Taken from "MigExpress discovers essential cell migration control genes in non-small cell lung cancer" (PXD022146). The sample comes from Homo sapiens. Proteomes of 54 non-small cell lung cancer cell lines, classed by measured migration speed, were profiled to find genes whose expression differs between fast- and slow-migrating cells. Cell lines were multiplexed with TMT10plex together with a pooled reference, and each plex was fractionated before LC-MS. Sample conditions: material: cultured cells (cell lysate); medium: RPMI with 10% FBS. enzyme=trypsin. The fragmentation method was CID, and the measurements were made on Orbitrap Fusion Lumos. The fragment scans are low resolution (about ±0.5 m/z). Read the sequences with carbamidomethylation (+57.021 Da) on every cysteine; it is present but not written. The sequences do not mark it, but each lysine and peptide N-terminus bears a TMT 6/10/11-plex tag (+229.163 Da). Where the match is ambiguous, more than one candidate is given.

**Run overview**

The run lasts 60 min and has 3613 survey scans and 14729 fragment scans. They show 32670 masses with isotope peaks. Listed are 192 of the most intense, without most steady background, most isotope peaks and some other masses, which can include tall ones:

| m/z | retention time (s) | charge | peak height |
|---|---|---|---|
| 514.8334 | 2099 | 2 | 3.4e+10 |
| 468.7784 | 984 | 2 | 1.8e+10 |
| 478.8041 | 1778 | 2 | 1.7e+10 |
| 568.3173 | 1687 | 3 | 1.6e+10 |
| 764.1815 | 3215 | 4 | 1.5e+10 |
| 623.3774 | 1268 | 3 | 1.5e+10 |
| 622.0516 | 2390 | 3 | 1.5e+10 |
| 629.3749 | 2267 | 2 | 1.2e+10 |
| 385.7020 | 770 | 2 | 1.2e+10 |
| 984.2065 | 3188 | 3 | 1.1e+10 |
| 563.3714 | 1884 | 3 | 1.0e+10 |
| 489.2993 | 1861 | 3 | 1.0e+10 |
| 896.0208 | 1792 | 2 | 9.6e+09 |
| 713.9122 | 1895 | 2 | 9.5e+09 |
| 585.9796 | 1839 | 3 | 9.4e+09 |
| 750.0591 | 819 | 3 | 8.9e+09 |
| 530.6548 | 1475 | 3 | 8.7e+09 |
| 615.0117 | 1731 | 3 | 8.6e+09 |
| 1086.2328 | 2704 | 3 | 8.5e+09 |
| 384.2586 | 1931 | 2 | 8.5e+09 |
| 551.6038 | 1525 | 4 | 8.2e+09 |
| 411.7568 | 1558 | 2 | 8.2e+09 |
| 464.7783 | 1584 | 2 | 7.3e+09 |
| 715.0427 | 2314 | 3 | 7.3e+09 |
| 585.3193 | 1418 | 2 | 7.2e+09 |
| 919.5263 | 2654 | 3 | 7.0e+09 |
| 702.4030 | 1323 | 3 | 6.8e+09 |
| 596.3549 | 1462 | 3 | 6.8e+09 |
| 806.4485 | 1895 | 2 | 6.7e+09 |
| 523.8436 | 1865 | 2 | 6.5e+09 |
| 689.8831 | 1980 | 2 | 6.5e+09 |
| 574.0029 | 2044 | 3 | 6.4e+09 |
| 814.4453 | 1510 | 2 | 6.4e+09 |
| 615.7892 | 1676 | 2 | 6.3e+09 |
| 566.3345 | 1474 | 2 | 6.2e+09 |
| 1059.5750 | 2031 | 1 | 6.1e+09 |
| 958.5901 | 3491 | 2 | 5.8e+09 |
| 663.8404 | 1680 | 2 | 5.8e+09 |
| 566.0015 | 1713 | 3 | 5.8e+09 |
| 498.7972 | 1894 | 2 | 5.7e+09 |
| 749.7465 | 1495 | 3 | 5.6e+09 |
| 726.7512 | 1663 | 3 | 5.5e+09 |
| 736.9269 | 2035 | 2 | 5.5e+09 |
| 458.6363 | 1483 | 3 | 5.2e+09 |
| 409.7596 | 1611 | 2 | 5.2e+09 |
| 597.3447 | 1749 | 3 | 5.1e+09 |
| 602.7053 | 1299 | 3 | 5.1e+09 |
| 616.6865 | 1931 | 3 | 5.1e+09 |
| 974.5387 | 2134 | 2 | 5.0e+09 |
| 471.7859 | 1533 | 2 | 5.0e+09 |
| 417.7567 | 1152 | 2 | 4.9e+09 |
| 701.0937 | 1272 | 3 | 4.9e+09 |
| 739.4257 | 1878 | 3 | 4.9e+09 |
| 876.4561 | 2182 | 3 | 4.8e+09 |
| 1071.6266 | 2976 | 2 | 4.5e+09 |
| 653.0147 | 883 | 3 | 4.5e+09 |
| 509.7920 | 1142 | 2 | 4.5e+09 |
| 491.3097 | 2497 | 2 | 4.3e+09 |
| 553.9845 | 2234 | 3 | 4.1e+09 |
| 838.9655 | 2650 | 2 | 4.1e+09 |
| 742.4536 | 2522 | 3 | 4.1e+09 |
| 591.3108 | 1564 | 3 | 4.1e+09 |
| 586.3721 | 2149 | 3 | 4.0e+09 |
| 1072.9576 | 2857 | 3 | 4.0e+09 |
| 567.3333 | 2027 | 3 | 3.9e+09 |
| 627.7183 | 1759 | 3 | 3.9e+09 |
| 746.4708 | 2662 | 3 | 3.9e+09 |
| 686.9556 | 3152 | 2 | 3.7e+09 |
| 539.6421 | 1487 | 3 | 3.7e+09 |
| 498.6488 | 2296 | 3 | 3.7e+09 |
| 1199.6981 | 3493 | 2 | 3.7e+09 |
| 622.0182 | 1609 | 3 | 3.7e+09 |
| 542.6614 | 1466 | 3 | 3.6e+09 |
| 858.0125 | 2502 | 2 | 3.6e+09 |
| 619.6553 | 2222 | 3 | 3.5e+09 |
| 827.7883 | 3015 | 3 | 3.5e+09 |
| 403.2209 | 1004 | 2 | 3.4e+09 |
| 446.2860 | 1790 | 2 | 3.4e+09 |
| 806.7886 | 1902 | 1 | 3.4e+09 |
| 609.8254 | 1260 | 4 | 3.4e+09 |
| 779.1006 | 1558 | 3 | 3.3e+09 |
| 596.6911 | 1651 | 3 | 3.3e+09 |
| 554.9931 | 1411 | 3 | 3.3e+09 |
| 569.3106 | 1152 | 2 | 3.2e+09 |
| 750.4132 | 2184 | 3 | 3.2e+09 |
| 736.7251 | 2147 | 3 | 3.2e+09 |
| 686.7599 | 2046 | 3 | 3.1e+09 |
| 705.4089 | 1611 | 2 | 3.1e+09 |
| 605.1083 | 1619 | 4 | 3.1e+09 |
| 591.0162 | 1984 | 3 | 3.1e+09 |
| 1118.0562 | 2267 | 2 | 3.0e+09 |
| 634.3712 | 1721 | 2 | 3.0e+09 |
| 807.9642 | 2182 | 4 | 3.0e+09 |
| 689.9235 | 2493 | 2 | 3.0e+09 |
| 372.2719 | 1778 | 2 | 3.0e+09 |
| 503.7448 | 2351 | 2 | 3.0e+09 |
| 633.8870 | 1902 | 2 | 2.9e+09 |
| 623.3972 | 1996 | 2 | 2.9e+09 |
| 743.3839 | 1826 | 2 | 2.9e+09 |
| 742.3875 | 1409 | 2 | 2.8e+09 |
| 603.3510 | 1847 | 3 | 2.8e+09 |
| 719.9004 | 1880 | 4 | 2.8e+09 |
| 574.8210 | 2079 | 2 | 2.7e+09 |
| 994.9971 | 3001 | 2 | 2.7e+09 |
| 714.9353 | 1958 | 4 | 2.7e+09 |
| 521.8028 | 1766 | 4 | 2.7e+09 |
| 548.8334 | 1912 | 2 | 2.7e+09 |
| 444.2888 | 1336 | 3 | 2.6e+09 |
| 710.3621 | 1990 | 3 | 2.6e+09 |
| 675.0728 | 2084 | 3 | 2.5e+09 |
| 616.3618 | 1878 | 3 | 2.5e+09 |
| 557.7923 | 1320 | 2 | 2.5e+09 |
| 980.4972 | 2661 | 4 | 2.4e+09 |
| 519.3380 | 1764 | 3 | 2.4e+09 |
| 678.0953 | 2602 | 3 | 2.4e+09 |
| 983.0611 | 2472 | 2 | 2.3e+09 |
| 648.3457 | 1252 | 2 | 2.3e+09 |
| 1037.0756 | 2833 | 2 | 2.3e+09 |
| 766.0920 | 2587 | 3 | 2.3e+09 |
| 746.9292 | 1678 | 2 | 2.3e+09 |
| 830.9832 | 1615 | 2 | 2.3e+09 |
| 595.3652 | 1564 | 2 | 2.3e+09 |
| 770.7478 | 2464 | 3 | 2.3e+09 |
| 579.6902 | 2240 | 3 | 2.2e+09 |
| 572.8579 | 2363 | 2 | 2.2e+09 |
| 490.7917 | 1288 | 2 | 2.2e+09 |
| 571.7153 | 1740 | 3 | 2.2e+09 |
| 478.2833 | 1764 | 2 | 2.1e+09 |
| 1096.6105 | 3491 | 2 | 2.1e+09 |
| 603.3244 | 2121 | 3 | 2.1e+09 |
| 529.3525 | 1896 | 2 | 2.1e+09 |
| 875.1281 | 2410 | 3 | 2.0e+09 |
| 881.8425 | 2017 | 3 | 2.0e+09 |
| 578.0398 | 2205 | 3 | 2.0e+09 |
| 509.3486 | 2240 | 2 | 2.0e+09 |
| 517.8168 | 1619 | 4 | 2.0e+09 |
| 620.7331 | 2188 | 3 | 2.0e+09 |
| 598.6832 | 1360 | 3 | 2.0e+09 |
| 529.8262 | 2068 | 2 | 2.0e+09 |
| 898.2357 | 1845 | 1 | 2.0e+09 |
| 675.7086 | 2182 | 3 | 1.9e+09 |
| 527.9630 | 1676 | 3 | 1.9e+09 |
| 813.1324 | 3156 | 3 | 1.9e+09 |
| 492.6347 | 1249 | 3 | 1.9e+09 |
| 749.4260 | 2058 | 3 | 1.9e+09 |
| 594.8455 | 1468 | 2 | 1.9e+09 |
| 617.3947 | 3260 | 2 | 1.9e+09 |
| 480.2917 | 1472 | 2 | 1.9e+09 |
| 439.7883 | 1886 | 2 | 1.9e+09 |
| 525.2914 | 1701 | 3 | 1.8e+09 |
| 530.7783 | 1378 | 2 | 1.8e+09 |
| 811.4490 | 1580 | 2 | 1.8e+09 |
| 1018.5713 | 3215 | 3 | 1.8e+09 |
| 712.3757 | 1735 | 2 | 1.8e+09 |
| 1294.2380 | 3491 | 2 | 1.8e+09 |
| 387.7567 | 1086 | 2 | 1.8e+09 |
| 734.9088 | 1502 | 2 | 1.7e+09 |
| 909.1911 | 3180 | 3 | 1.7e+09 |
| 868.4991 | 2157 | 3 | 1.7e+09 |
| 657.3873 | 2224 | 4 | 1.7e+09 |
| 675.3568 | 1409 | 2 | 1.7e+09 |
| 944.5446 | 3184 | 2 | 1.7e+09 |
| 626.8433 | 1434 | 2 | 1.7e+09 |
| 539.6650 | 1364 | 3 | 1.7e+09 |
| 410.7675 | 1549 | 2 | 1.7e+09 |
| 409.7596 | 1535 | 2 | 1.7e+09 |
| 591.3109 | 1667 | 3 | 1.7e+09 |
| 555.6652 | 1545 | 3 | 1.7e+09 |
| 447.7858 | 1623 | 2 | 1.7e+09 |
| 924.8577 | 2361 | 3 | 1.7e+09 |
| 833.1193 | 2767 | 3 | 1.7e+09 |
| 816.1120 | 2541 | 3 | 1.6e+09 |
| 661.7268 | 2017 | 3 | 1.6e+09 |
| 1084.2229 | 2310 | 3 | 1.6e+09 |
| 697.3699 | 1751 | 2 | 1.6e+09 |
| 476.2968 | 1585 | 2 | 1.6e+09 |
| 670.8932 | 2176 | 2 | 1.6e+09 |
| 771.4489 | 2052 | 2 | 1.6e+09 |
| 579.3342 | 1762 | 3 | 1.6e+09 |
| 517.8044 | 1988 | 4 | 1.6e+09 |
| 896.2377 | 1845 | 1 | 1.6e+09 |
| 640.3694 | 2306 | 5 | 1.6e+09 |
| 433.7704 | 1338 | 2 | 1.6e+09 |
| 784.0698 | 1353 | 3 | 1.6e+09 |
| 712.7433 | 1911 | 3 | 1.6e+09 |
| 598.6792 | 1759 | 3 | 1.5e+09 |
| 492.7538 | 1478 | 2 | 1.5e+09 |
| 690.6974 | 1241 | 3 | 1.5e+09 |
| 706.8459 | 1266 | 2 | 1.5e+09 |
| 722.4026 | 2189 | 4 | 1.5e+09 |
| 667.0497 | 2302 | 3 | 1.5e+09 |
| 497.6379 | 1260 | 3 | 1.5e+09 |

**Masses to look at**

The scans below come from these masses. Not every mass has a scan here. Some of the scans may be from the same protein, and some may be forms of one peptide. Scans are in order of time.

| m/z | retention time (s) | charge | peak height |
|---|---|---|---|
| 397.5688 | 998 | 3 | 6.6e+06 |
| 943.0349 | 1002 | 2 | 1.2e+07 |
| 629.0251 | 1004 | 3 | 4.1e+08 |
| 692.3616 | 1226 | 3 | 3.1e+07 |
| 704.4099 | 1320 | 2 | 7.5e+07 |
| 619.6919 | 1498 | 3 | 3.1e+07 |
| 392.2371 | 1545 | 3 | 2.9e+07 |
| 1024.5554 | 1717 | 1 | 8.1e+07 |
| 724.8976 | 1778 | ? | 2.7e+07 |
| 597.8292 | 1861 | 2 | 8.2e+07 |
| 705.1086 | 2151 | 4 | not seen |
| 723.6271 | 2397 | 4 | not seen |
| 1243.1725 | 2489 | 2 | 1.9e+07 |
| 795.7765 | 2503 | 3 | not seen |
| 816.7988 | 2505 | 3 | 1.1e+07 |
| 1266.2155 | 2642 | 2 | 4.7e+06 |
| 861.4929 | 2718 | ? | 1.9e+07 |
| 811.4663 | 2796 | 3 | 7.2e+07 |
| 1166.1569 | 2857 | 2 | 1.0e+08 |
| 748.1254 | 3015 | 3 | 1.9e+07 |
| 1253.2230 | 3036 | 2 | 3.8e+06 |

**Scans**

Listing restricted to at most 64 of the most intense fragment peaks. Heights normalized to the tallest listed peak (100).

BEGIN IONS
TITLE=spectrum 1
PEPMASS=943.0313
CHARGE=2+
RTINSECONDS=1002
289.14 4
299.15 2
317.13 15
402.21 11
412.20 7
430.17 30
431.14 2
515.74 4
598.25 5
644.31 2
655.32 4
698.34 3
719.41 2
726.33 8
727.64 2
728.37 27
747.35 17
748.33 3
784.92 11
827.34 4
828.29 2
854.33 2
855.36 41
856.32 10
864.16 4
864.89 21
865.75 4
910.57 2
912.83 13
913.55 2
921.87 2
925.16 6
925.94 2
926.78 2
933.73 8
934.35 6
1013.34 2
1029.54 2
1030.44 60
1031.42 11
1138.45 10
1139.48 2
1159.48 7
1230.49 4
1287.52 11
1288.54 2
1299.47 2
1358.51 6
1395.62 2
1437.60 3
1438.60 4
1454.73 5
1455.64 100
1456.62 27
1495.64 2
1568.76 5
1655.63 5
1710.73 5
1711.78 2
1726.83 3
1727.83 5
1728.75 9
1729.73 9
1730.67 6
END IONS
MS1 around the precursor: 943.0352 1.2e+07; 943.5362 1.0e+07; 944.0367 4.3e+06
Marked peaks: 747.35 is y5+, 1030.44 is y8+, 515.74 is y8++, 1159.48 is y9+, 1230.49 is y10+, 1287.52 is y11+, 1358.51 is y12+, 1455.64 is y13+, 728.37 is y13++, 1568.76 is y14+, 784.92 is y14++, 317.13 is b1+, 430.17 is b2+, 598.25 is b4+, 655.32 is b5+, 726.33 is b6+, 855.36 is b7+, 1138.45 is b10+, 1495.64 is b11+, 1710.73 is b14+, 1437.60 is y13-H2O+, 1438.60 is y13-NH3+, 412.20 is b2-H2O+, 289.14 is a1+, 402.21 is a2+, 698.34 is a6+, 827.34 is a7+, 933.73 is prec-H2O++, 431.14 is b2+ isotope, 748.33 is y5+ isotope, 856.32 is b7+ isotope, 1031.42 is y8+ isotope, 1139.48 is b10+ isotope, 1288.54 is y11+ isotope, 1456.62 is y13+ isotope, 1711.78 is b14+ isotope
Sequence: SIPAGAEPGEKGSAR
Match confidence: near certain, 99%
Other candidates: none

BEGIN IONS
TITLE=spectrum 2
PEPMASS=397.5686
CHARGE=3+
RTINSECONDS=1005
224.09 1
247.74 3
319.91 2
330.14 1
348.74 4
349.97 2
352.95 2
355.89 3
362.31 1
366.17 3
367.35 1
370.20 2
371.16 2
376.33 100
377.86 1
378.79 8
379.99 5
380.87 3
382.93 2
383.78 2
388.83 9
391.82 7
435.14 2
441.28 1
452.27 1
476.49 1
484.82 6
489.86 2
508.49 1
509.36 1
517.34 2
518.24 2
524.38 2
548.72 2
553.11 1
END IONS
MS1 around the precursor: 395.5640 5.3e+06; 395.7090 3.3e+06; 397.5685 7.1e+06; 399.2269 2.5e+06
Marked peaks: 378.79 is b5++
Sequence: RAIADM(+15.99)LR
Match confidence: very likely, 90%
Other candidates: none

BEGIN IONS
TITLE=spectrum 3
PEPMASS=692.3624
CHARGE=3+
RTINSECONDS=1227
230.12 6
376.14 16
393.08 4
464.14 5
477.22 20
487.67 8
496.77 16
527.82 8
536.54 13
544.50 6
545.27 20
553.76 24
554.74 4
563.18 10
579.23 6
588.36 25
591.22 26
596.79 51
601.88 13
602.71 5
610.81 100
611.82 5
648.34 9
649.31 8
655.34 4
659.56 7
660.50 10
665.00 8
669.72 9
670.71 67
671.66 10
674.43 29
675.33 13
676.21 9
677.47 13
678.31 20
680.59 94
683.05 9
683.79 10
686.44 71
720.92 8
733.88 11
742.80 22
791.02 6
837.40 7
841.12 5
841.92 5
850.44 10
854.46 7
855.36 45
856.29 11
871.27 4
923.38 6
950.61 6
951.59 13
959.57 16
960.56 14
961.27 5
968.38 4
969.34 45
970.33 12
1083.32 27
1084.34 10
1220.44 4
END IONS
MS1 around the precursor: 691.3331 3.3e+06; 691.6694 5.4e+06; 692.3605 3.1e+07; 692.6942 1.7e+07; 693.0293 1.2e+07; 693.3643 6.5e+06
Marked peaks: 376.14 is y1+, 477.22 is y2+, 591.22 is y3+, 855.36 is y5+, 496.77 is y6++, 553.76 is y7++, 393.08 is b1+, 464.14 is b2+, 563.18 is b3+, 854.46 is b5+, 969.34 is b6+, 1083.32 is b7+, 1220.44 is b8+, 610.81 is b8++, 742.80 is b10++, 850.44 is b12++, 487.67 is y6-H2O++, 601.88 is b8-H2O++, 733.88 is b10-H2O++, 686.44 is prec-H2O+++, 856.29 is y5+ isotope, 970.33 is b6+ isotope, 1084.34 is b7+ isotope
Sequence: YAVQYDNHYTNTK
Match confidence: near certain, 99%
Other candidates: none

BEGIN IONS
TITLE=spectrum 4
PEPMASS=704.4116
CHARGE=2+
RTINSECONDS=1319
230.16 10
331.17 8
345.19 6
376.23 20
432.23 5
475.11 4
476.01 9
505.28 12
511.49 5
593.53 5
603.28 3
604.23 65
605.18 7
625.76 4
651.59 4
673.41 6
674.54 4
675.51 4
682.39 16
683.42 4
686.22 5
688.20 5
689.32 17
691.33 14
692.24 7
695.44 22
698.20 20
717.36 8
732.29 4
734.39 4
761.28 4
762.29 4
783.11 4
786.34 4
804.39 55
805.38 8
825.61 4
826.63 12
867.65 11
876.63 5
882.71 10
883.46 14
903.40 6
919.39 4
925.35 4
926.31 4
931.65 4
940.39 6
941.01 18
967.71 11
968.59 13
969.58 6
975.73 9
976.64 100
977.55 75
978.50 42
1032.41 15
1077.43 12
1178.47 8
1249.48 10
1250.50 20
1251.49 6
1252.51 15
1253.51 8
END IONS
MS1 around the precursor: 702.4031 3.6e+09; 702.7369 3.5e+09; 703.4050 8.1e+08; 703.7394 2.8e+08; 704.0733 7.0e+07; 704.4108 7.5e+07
Marked peaks: 376.23 is y1+, 505.28 is y2+, 691.33 is y4+, 804.39 is y5+, 919.39 is y6+, 976.64 is y7+, 1077.43 is y8+, 331.17 is b1+, 432.23 is b2+, 717.36 is b5+, 903.40 is b7+, 1032.41 is b8+, 673.41 is y4-H2O+, 689.32 is a5+, 604.23 is b4+ or y3+, 695.44 is prec-H2O++, 692.24 is y4+ isotope, 805.38 is y5+ isotope, 977.55 is y7+ isotope
Sequence: TTGDISVEK
Match confidence: near certain, 99%
Other candidates: none

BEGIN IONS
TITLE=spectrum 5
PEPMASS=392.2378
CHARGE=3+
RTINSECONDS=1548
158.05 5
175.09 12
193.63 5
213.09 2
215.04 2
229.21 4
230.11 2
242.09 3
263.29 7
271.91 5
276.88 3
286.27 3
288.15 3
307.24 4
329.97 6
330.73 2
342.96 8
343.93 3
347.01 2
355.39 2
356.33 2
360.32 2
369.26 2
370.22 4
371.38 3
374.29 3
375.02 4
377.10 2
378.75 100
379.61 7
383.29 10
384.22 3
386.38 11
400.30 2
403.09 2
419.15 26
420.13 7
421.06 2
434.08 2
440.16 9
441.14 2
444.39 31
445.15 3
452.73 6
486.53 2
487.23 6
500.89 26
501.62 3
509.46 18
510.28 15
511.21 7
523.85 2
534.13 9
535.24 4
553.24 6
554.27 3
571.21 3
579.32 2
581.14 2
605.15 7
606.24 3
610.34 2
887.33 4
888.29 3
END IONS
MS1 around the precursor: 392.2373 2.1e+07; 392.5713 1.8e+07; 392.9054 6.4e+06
Marked peaks: 175.09 is y1+, 288.15 is y2+, 419.15 is y3+, 534.13 is y4+, 605.15 is y5+, 378.75 is b5++, 887.33 is b6+, 444.39 is b6++, 500.89 is b7++, 158.05 is y1-NH3+, 440.16 is b2-NH3+, 553.24 is b3-NH3+, 420.13 is y3+ isotope, 441.14 is b2-NH3+ isotope, 535.24 is y4+ isotope, 606.24 is y5+ isotope, 888.29 is b6+ isotope
Sequence: RAIADMLR
Match confidence: near certain, 99%
Other candidates: none

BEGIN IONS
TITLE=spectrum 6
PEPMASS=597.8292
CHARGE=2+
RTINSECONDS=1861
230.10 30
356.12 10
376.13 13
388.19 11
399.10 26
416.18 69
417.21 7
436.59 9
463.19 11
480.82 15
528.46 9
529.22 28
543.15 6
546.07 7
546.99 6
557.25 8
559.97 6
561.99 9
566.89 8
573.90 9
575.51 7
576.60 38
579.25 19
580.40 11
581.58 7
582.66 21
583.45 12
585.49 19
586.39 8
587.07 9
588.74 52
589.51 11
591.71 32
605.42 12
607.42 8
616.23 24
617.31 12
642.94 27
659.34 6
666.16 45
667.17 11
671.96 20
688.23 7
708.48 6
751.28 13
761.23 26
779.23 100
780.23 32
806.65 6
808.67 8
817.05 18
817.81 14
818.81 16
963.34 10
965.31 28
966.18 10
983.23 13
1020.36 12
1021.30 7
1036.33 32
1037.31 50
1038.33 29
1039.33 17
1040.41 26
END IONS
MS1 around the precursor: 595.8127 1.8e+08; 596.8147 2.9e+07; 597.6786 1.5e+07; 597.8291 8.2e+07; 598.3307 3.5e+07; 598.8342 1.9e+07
Marked peaks: 579.25 is y5+, 666.16 is y6+, 779.23 is y7+, 529.22 is b2+, 616.23 is b3+, 963.34 is b6+, 1020.36 is b7+, 399.10 is y4-NH3+, 388.19 is a1+, 416.18 is y4+ or b1+, 761.23 is b4-H2O+ or y7-H2O+, 588.74 is prec-H2O++, 617.31 is b3+ isotope, 667.17 is y6+ isotope, 780.23 is y7+ isotope, 1021.30 is b7+ isotope
Sequence: WLSYPSGR
Match confidence: near certain, 99%
Other candidates: none

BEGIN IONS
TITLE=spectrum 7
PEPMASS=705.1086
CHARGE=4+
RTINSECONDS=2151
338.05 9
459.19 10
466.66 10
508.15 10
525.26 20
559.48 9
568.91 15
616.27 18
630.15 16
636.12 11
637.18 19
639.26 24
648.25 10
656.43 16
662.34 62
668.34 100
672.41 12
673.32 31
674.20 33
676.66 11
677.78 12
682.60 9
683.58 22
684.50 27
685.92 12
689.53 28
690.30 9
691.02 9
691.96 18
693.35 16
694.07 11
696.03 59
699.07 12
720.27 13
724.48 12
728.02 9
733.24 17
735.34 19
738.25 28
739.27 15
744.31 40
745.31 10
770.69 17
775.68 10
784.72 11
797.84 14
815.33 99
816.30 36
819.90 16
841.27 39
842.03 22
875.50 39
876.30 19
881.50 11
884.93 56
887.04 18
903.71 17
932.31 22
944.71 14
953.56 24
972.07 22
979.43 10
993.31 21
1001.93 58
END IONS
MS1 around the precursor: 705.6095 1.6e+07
Marked peaks: 508.15 is y4+, 637.18 is y5+, 738.25 is y6+, 875.50 is y7+, 932.31 is y8+, 676.66 is y11++, 784.72 is y13++, 841.27 is y14++, 884.93 is y15++, 953.56 is y16++, 1001.93 is y17++, 673.32 is b4+, 744.31 is b5+, 815.33 is b6+, 525.26 is b8++, 568.91 is b9++, 733.24 is b12++, 887.04 is b14++, 972.07 is b16++, 720.27 is y12++ or y6-H2O+, 739.27 is y6+ isotope, 745.31 is b5+ isotope, 816.30 is b6+ isotope
Sequence: VSWAAAPHSIESFCLGHTEFVSR
Match confidence: near certain, 99%
Other candidates: none

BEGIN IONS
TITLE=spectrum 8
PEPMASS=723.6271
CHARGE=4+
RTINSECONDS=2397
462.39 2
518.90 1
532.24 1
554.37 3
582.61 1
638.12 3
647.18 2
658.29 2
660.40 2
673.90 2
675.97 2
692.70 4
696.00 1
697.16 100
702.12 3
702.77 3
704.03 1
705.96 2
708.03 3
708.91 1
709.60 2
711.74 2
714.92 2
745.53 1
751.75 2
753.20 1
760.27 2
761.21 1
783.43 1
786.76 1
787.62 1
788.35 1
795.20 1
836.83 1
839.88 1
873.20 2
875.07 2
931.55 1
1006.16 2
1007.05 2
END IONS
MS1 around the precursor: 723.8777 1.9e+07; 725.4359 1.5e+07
Marked peaks: 760.27 is y8+, 554.37 is y11++, 875.07 is y17++, 761.21 is y8+ isotope
Sequence: TCEEH(+15.99)QLCVVAVLPHILDTGAAGR
Match confidence: likely, 70%
Other candidates: none

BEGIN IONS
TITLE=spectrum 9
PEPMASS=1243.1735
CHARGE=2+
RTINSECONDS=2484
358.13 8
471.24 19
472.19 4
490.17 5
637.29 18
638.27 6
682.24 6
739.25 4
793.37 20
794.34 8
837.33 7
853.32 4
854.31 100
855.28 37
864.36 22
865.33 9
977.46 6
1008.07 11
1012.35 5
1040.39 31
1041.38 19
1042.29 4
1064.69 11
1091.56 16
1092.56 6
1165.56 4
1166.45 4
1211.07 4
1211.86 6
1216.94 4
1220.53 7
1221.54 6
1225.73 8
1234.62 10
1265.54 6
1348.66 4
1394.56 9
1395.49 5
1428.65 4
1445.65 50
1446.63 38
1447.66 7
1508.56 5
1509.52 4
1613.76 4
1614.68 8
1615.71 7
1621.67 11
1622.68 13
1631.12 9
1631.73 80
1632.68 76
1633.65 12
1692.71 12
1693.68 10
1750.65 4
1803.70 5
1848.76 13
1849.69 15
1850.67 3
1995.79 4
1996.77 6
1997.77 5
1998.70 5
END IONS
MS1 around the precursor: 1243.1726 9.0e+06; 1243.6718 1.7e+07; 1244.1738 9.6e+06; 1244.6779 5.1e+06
Marked peaks: 490.17 is y2+, 637.29 is y3+, 793.37 is y5+, 864.36 is y6+, 977.46 is y7+, 1091.56 is y8+, 1220.53 is y9+, 1348.66 is y10+, 1445.65 is y11+, 1631.73 is y12+, 1803.70 is y14+, 1008.07 is y16++, 1064.69 is y17++, 358.13 is b1+, 471.24 is b2+, 682.24 is b4+, 739.25 is b5+, 854.31 is b6+, 1040.39 is b7+, 1265.54 is b9+, 1394.56 is b10+, 1508.56 is b11+, 1621.67 is b12+, 1692.71 is b13+, 1848.76 is b15+, 1995.79 is b16+, 1428.65 is y11-NH3+, 1613.76 is y12-H2O+, 1614.68 is y12-NH3+, 1996.77 is y16-H2O+, 837.33 is b6-NH3+, 1012.35 is a7+, 638.27 is y3+ isotope, 794.34 is y5+ isotope, 855.28 is b6+ isotope, 865.33 is y6+ isotope, 1041.38 is b7+ isotope, 1092.56 is y8+ isotope, 1221.54 is y9+ isotope, 1395.49 is b10+ isotope, 1446.63 is y11+ isotope, 1509.52 is b11+ isotope, 1615.71 is y12-NH3+ isotope, 1622.68 is b12+ isotope, 1632.68 is y12+ isotope, 1693.68 is b13+ isotope, 1849.69 is b15+ isotope
Sequence: QLPNGDWPQENIAGVFNK
Match confidence: near certain, 99%
Other candidates: none

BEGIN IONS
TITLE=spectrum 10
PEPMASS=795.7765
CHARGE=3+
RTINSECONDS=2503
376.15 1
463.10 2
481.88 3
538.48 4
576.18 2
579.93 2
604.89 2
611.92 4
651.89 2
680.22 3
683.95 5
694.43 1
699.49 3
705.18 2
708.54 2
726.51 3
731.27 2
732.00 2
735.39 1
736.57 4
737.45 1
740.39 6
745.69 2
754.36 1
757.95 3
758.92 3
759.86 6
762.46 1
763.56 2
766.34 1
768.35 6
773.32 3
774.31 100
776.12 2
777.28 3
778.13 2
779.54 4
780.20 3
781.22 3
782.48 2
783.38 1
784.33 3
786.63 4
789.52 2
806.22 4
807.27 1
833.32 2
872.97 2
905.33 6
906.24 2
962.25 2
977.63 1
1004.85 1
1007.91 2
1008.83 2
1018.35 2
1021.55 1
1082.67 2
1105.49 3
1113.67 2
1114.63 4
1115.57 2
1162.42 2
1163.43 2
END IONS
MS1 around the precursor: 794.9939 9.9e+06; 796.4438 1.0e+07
Marked peaks: 576.18 is y5+, 806.22 is y7+, 905.33 is y8+, 1162.42 is y11+, 683.95 is b8++, 740.39 is b9++, 807.27 is y7+ isotope, 906.24 is y8+ isotope
Sequence: KVFELM(+15.99)GSIVTEIACGR at M+1
Match confidence: near certain, 99%
Other candidates: none

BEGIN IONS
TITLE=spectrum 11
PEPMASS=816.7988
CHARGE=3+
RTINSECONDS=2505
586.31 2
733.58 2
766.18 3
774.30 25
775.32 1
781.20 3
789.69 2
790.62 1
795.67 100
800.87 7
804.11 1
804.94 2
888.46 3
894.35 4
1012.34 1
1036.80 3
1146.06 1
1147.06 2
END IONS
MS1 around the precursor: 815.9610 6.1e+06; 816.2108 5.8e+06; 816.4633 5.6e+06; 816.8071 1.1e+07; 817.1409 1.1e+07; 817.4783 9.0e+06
Marked peaks: 1036.80 is y17++, 774.30 is b6+ or y11++
Sequence: M(+15.99)VGGIAQIIAAQEEM(+15.99)LRK
Match confidence: toss-up, 60%
Other candidates: none

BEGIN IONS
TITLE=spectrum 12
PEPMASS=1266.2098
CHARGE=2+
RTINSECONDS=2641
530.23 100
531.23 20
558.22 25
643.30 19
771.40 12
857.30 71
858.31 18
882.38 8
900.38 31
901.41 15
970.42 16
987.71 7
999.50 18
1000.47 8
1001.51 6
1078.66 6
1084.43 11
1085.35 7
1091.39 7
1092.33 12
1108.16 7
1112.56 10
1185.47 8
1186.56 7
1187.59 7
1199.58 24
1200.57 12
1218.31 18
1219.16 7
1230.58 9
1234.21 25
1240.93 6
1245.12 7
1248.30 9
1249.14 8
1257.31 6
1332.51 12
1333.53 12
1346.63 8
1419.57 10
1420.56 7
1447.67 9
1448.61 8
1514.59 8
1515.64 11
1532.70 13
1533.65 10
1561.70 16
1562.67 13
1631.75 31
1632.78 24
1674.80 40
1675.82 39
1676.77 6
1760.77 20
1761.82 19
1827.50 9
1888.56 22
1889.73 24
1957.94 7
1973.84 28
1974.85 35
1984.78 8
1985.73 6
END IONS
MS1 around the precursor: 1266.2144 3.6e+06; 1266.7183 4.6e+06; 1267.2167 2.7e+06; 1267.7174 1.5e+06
Marked peaks: 643.30 is y4+, 771.40 is y5+, 900.38 is y6+, 999.50 is y7+, 1112.56 is y8+, 1199.58 is y9+, 1346.63 is y10+, 1447.67 is y11+, 1561.70 is y12+, 1674.80 is y13+, 1973.84 is y16+, 987.71 is y16++, 558.22 is b3+, 857.30 is b6+, 970.42 is b7+, 1084.43 is b8+, 1185.47 is b9+, 1332.51 is b10+, 1419.57 is b11+, 1532.70 is b12+, 1631.75 is b13+, 1760.77 is b14+, 882.38 is y6-H2O+, 1514.59 is b12-H2O+, 1515.64 is b12-NH3+, 530.23 is y3+ or a3+, 1257.31 is prec-H2O++, 858.31 is b6+ isotope, 901.41 is y6+ isotope, 1000.47 is y7+ isotope, 1085.35 is b8+ isotope, 1186.56 is b9+ isotope, 1200.57 is y9+ isotope, 1333.53 is b10+ isotope, 1420.56 is b11+ isotope, 1448.61 is y11+ isotope, 1533.65 is b12+ isotope, 1562.67 is y12+ isotope, 1632.78 is b13+ isotope, 1675.82 is y13+ isotope, 1761.82 is b14+ isotope, 1974.85 is y16+ isotope
Sequence: ISQPSDINTFSLVEQLPGK
Match confidence: near certain, 99%
Other candidates: none

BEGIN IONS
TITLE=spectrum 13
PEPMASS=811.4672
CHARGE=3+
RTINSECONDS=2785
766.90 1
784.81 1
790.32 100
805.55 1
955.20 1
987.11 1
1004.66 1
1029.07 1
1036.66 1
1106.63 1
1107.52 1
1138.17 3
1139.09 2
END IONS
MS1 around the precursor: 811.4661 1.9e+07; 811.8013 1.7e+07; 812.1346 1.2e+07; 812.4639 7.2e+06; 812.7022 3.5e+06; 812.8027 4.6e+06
Marked peaks: no assignments
Sequence: MVGGIAQIIAAQEEM(+15.99)LRK
Match confidence: toss-up, 55%
Other candidates: none

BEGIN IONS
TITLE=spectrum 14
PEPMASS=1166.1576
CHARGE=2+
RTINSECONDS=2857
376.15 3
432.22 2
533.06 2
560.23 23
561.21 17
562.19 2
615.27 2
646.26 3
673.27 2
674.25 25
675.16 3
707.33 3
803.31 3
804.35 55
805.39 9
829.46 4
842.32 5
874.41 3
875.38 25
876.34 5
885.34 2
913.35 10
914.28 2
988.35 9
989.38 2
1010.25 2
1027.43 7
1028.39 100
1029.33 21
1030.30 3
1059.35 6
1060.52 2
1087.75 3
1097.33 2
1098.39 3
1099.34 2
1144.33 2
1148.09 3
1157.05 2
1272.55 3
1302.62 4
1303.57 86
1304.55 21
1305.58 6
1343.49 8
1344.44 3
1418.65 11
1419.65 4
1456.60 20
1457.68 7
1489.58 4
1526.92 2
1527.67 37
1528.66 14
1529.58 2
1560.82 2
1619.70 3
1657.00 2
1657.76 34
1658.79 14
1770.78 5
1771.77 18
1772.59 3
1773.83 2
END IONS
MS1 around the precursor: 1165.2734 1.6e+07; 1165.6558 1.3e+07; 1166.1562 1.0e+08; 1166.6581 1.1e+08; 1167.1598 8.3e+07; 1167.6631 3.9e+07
Marked peaks: 376.15 is y1+, 560.23 is y3+, 707.33 is y4+, 804.35 is y5+, 875.38 is y6+, 988.35 is y7+, 1059.35 is y8+, 1303.57 is y10+, 1418.65 is y11+, 1489.58 is y12+, 1560.82 is y13+, 1657.76 is y14+, 829.46 is y14++, 1770.78 is y15+, 561.21 is b3+, 674.25 is b4+, 842.32 is b6+, 913.35 is b7+, 1028.39 is b8+, 1272.55 is b10+, 1343.49 is b11+, 1456.60 is b12+, 1527.67 is b13+, 1771.77 is b15+, 1010.25 is b8-H2O+, 646.26 is a4+, 885.34 is a7+, 562.19 is b3+ isotope, 675.16 is b4+ isotope, 805.39 is y5+ isotope, 876.34 is y6+ isotope, 914.28 is b7+ isotope, 989.38 is y7+ isotope, 1029.33 is b8+ isotope, 1060.52 is y8+ isotope, 1304.55 is y10+ isotope, 1344.44 is b11+ isotope, 1419.65 is y11+ isotope, 1457.68 is b12+ isotope, 1528.66 is b13+ isotope, 1658.79 is y14+ isotope, 1772.59 is b15+ isotope
Sequence: TTELPAADPFALAPFPSK
Match confidence: near certain, 99%
Other candidates: none

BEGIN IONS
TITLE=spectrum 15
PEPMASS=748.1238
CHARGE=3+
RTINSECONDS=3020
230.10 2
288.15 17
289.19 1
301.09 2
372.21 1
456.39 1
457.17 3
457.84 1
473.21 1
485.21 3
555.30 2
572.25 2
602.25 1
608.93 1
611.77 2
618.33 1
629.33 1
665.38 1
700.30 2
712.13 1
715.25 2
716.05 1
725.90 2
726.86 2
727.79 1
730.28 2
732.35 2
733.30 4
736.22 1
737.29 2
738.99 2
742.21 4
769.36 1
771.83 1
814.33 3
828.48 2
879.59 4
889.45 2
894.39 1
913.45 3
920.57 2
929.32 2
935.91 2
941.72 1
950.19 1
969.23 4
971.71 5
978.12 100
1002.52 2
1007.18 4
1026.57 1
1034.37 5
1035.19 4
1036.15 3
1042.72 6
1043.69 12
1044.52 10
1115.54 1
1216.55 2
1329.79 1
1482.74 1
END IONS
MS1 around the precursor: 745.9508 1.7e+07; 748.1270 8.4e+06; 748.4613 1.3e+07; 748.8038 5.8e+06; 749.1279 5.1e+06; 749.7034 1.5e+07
Marked peaks: 288.15 is y2+, 889.45 is y5+, 1216.55 is y8+, 1329.79 is y9+, 879.59 is y14++, 935.91 is y15++, 971.71 is y16++, 485.21 is b3+, 814.33 is b7+, 913.45 is b8+, 1026.57 is b9+, 1482.74 is b13+, 978.12 is b15++, 969.23 is b15-H2O++
Sequence: AALSGANVLTLIEKDIR
Match confidence: near certain, 99%
Other candidates: none

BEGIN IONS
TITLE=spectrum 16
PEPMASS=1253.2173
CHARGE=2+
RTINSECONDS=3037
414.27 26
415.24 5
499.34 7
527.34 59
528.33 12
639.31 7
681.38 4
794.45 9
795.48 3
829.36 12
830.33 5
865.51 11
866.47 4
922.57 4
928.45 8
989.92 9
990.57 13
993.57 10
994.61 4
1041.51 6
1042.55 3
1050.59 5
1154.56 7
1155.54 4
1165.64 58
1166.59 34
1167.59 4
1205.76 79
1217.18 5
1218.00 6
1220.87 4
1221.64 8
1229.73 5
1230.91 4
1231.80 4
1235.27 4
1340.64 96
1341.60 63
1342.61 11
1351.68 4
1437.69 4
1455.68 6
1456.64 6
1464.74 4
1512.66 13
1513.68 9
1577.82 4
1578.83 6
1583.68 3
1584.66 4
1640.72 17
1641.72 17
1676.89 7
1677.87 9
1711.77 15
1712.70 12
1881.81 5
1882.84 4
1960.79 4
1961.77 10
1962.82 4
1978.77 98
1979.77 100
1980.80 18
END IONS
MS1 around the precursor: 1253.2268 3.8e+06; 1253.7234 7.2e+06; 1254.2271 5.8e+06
Marked peaks: 829.36 is y7+, 928.45 is y8+, 1041.51 is y9+, 1154.56 is y10+, 1340.64 is y12+, 1455.68 is y13+, 1512.66 is y14+, 1583.68 is y15+, 1640.72 is y16+, 1711.77 is y17+, 1881.81 is y19+, 1978.77 is y20+, 989.92 is y20++, 414.27 is b2+, 527.34 is b3+, 681.38 is b5+, 794.45 is b6+, 865.51 is b7+, 922.57 is b8+, 993.57 is b9+, 1050.59 is b10+, 1165.64 is b11+, 1351.68 is b13+, 1464.74 is b14+, 1577.82 is b15+, 1676.89 is b16+, 1437.69 is y13-H2O+, 499.34 is a3+, 415.24 is b2+ isotope, 528.33 is b3+ isotope, 795.48 is b6+ isotope, 830.33 is y7+ isotope, 866.47 is b7+ isotope, 994.61 is b9+ isotope, 1042.55 is y9+ isotope, 1155.54 is y10+ isotope, 1166.59 is b11+ isotope, 1341.60 is y12+ isotope, 1456.64 is y13+ isotope, 1513.68 is y14+ isotope, 1584.66 is y15+ isotope, 1641.72 is y16+ isotope, 1677.87 is b16+ isotope, 1712.70 is y17+ isotope, 1882.84 is y19+ isotope, 1979.77 is y20+ isotope
Sequence: IAIPGLAGAGN(+0.98)SVLLVSNLNPER
Match confidence: near certain, 99%
Other candidates: none

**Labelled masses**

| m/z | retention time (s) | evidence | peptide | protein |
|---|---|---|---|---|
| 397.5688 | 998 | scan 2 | RAIADM(+15.99)LR | TLN1 |
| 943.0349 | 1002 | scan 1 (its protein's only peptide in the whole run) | SIPAGAEPGEKGSAR | JPT2 (rests on one peptide) |
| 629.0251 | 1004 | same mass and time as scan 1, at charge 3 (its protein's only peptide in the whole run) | SIPAGAEPGEKGSAR | JPT2 (rests on one peptide) |
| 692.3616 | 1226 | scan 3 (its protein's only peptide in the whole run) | YAVQYDNHYTNTK | DUS2 (rests on one peptide) |
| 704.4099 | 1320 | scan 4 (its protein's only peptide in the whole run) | TTGDISVEK | PKN1 (rests on one peptide) |
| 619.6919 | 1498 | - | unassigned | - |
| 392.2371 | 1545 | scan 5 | RAIADMLR | TLN1 |
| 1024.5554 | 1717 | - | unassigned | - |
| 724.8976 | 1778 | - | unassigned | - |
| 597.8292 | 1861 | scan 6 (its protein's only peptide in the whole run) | WLSYPSGR | HERC4 (rests on one peptide) |
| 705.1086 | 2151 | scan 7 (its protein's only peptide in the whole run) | VSWAAAPHSIESFCLGHTEFVSR | WDR4 (rests on one peptide) |
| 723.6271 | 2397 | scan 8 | TCEEH(+15.99)QLCVVAVLPHILDTGAAGR (uncertain) | PDIA6, if the peptide is right |
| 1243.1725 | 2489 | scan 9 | QLPNGDWPQENIAGVFNK | LSS |
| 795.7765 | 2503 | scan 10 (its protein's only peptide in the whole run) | KVFELM(+15.99)GSIVTEIACGR at M+1 | HERC4 (rests on one peptide) |
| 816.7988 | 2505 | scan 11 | M(+15.99)VGGIAQIIAAQEEM(+15.99)LRK (uncertain) | TLN1, if the peptide is right |
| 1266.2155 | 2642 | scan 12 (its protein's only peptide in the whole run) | ISQPSDINTFSLVEQLPGK | PIK3C2B (rests on one peptide) |
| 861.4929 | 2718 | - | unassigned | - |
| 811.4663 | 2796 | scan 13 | MVGGIAQIIAAQEEM(+15.99)LRK (uncertain) | TLN1, if the peptide is right |
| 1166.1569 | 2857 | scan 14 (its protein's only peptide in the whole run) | TTELPAADPFALAPFPSK | Uncharacterized protein FLJ45252 (Q6ZSR9) (rests on one peptide) |
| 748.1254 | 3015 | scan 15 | AALSGANVLTLIEKDIR | LRP1 |
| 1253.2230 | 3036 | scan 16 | IAIPGLAGAGN(+0.98)SVLLVSNLNPER | PTBP1 |

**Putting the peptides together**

- Scans 6 and 10: 2 peptides of Probable E3 ubiquitin-protein ligase HERC4 (HERC4, Q5GLZ8). These scans cover residues 287-303 and 410-417 of its 1057 residues.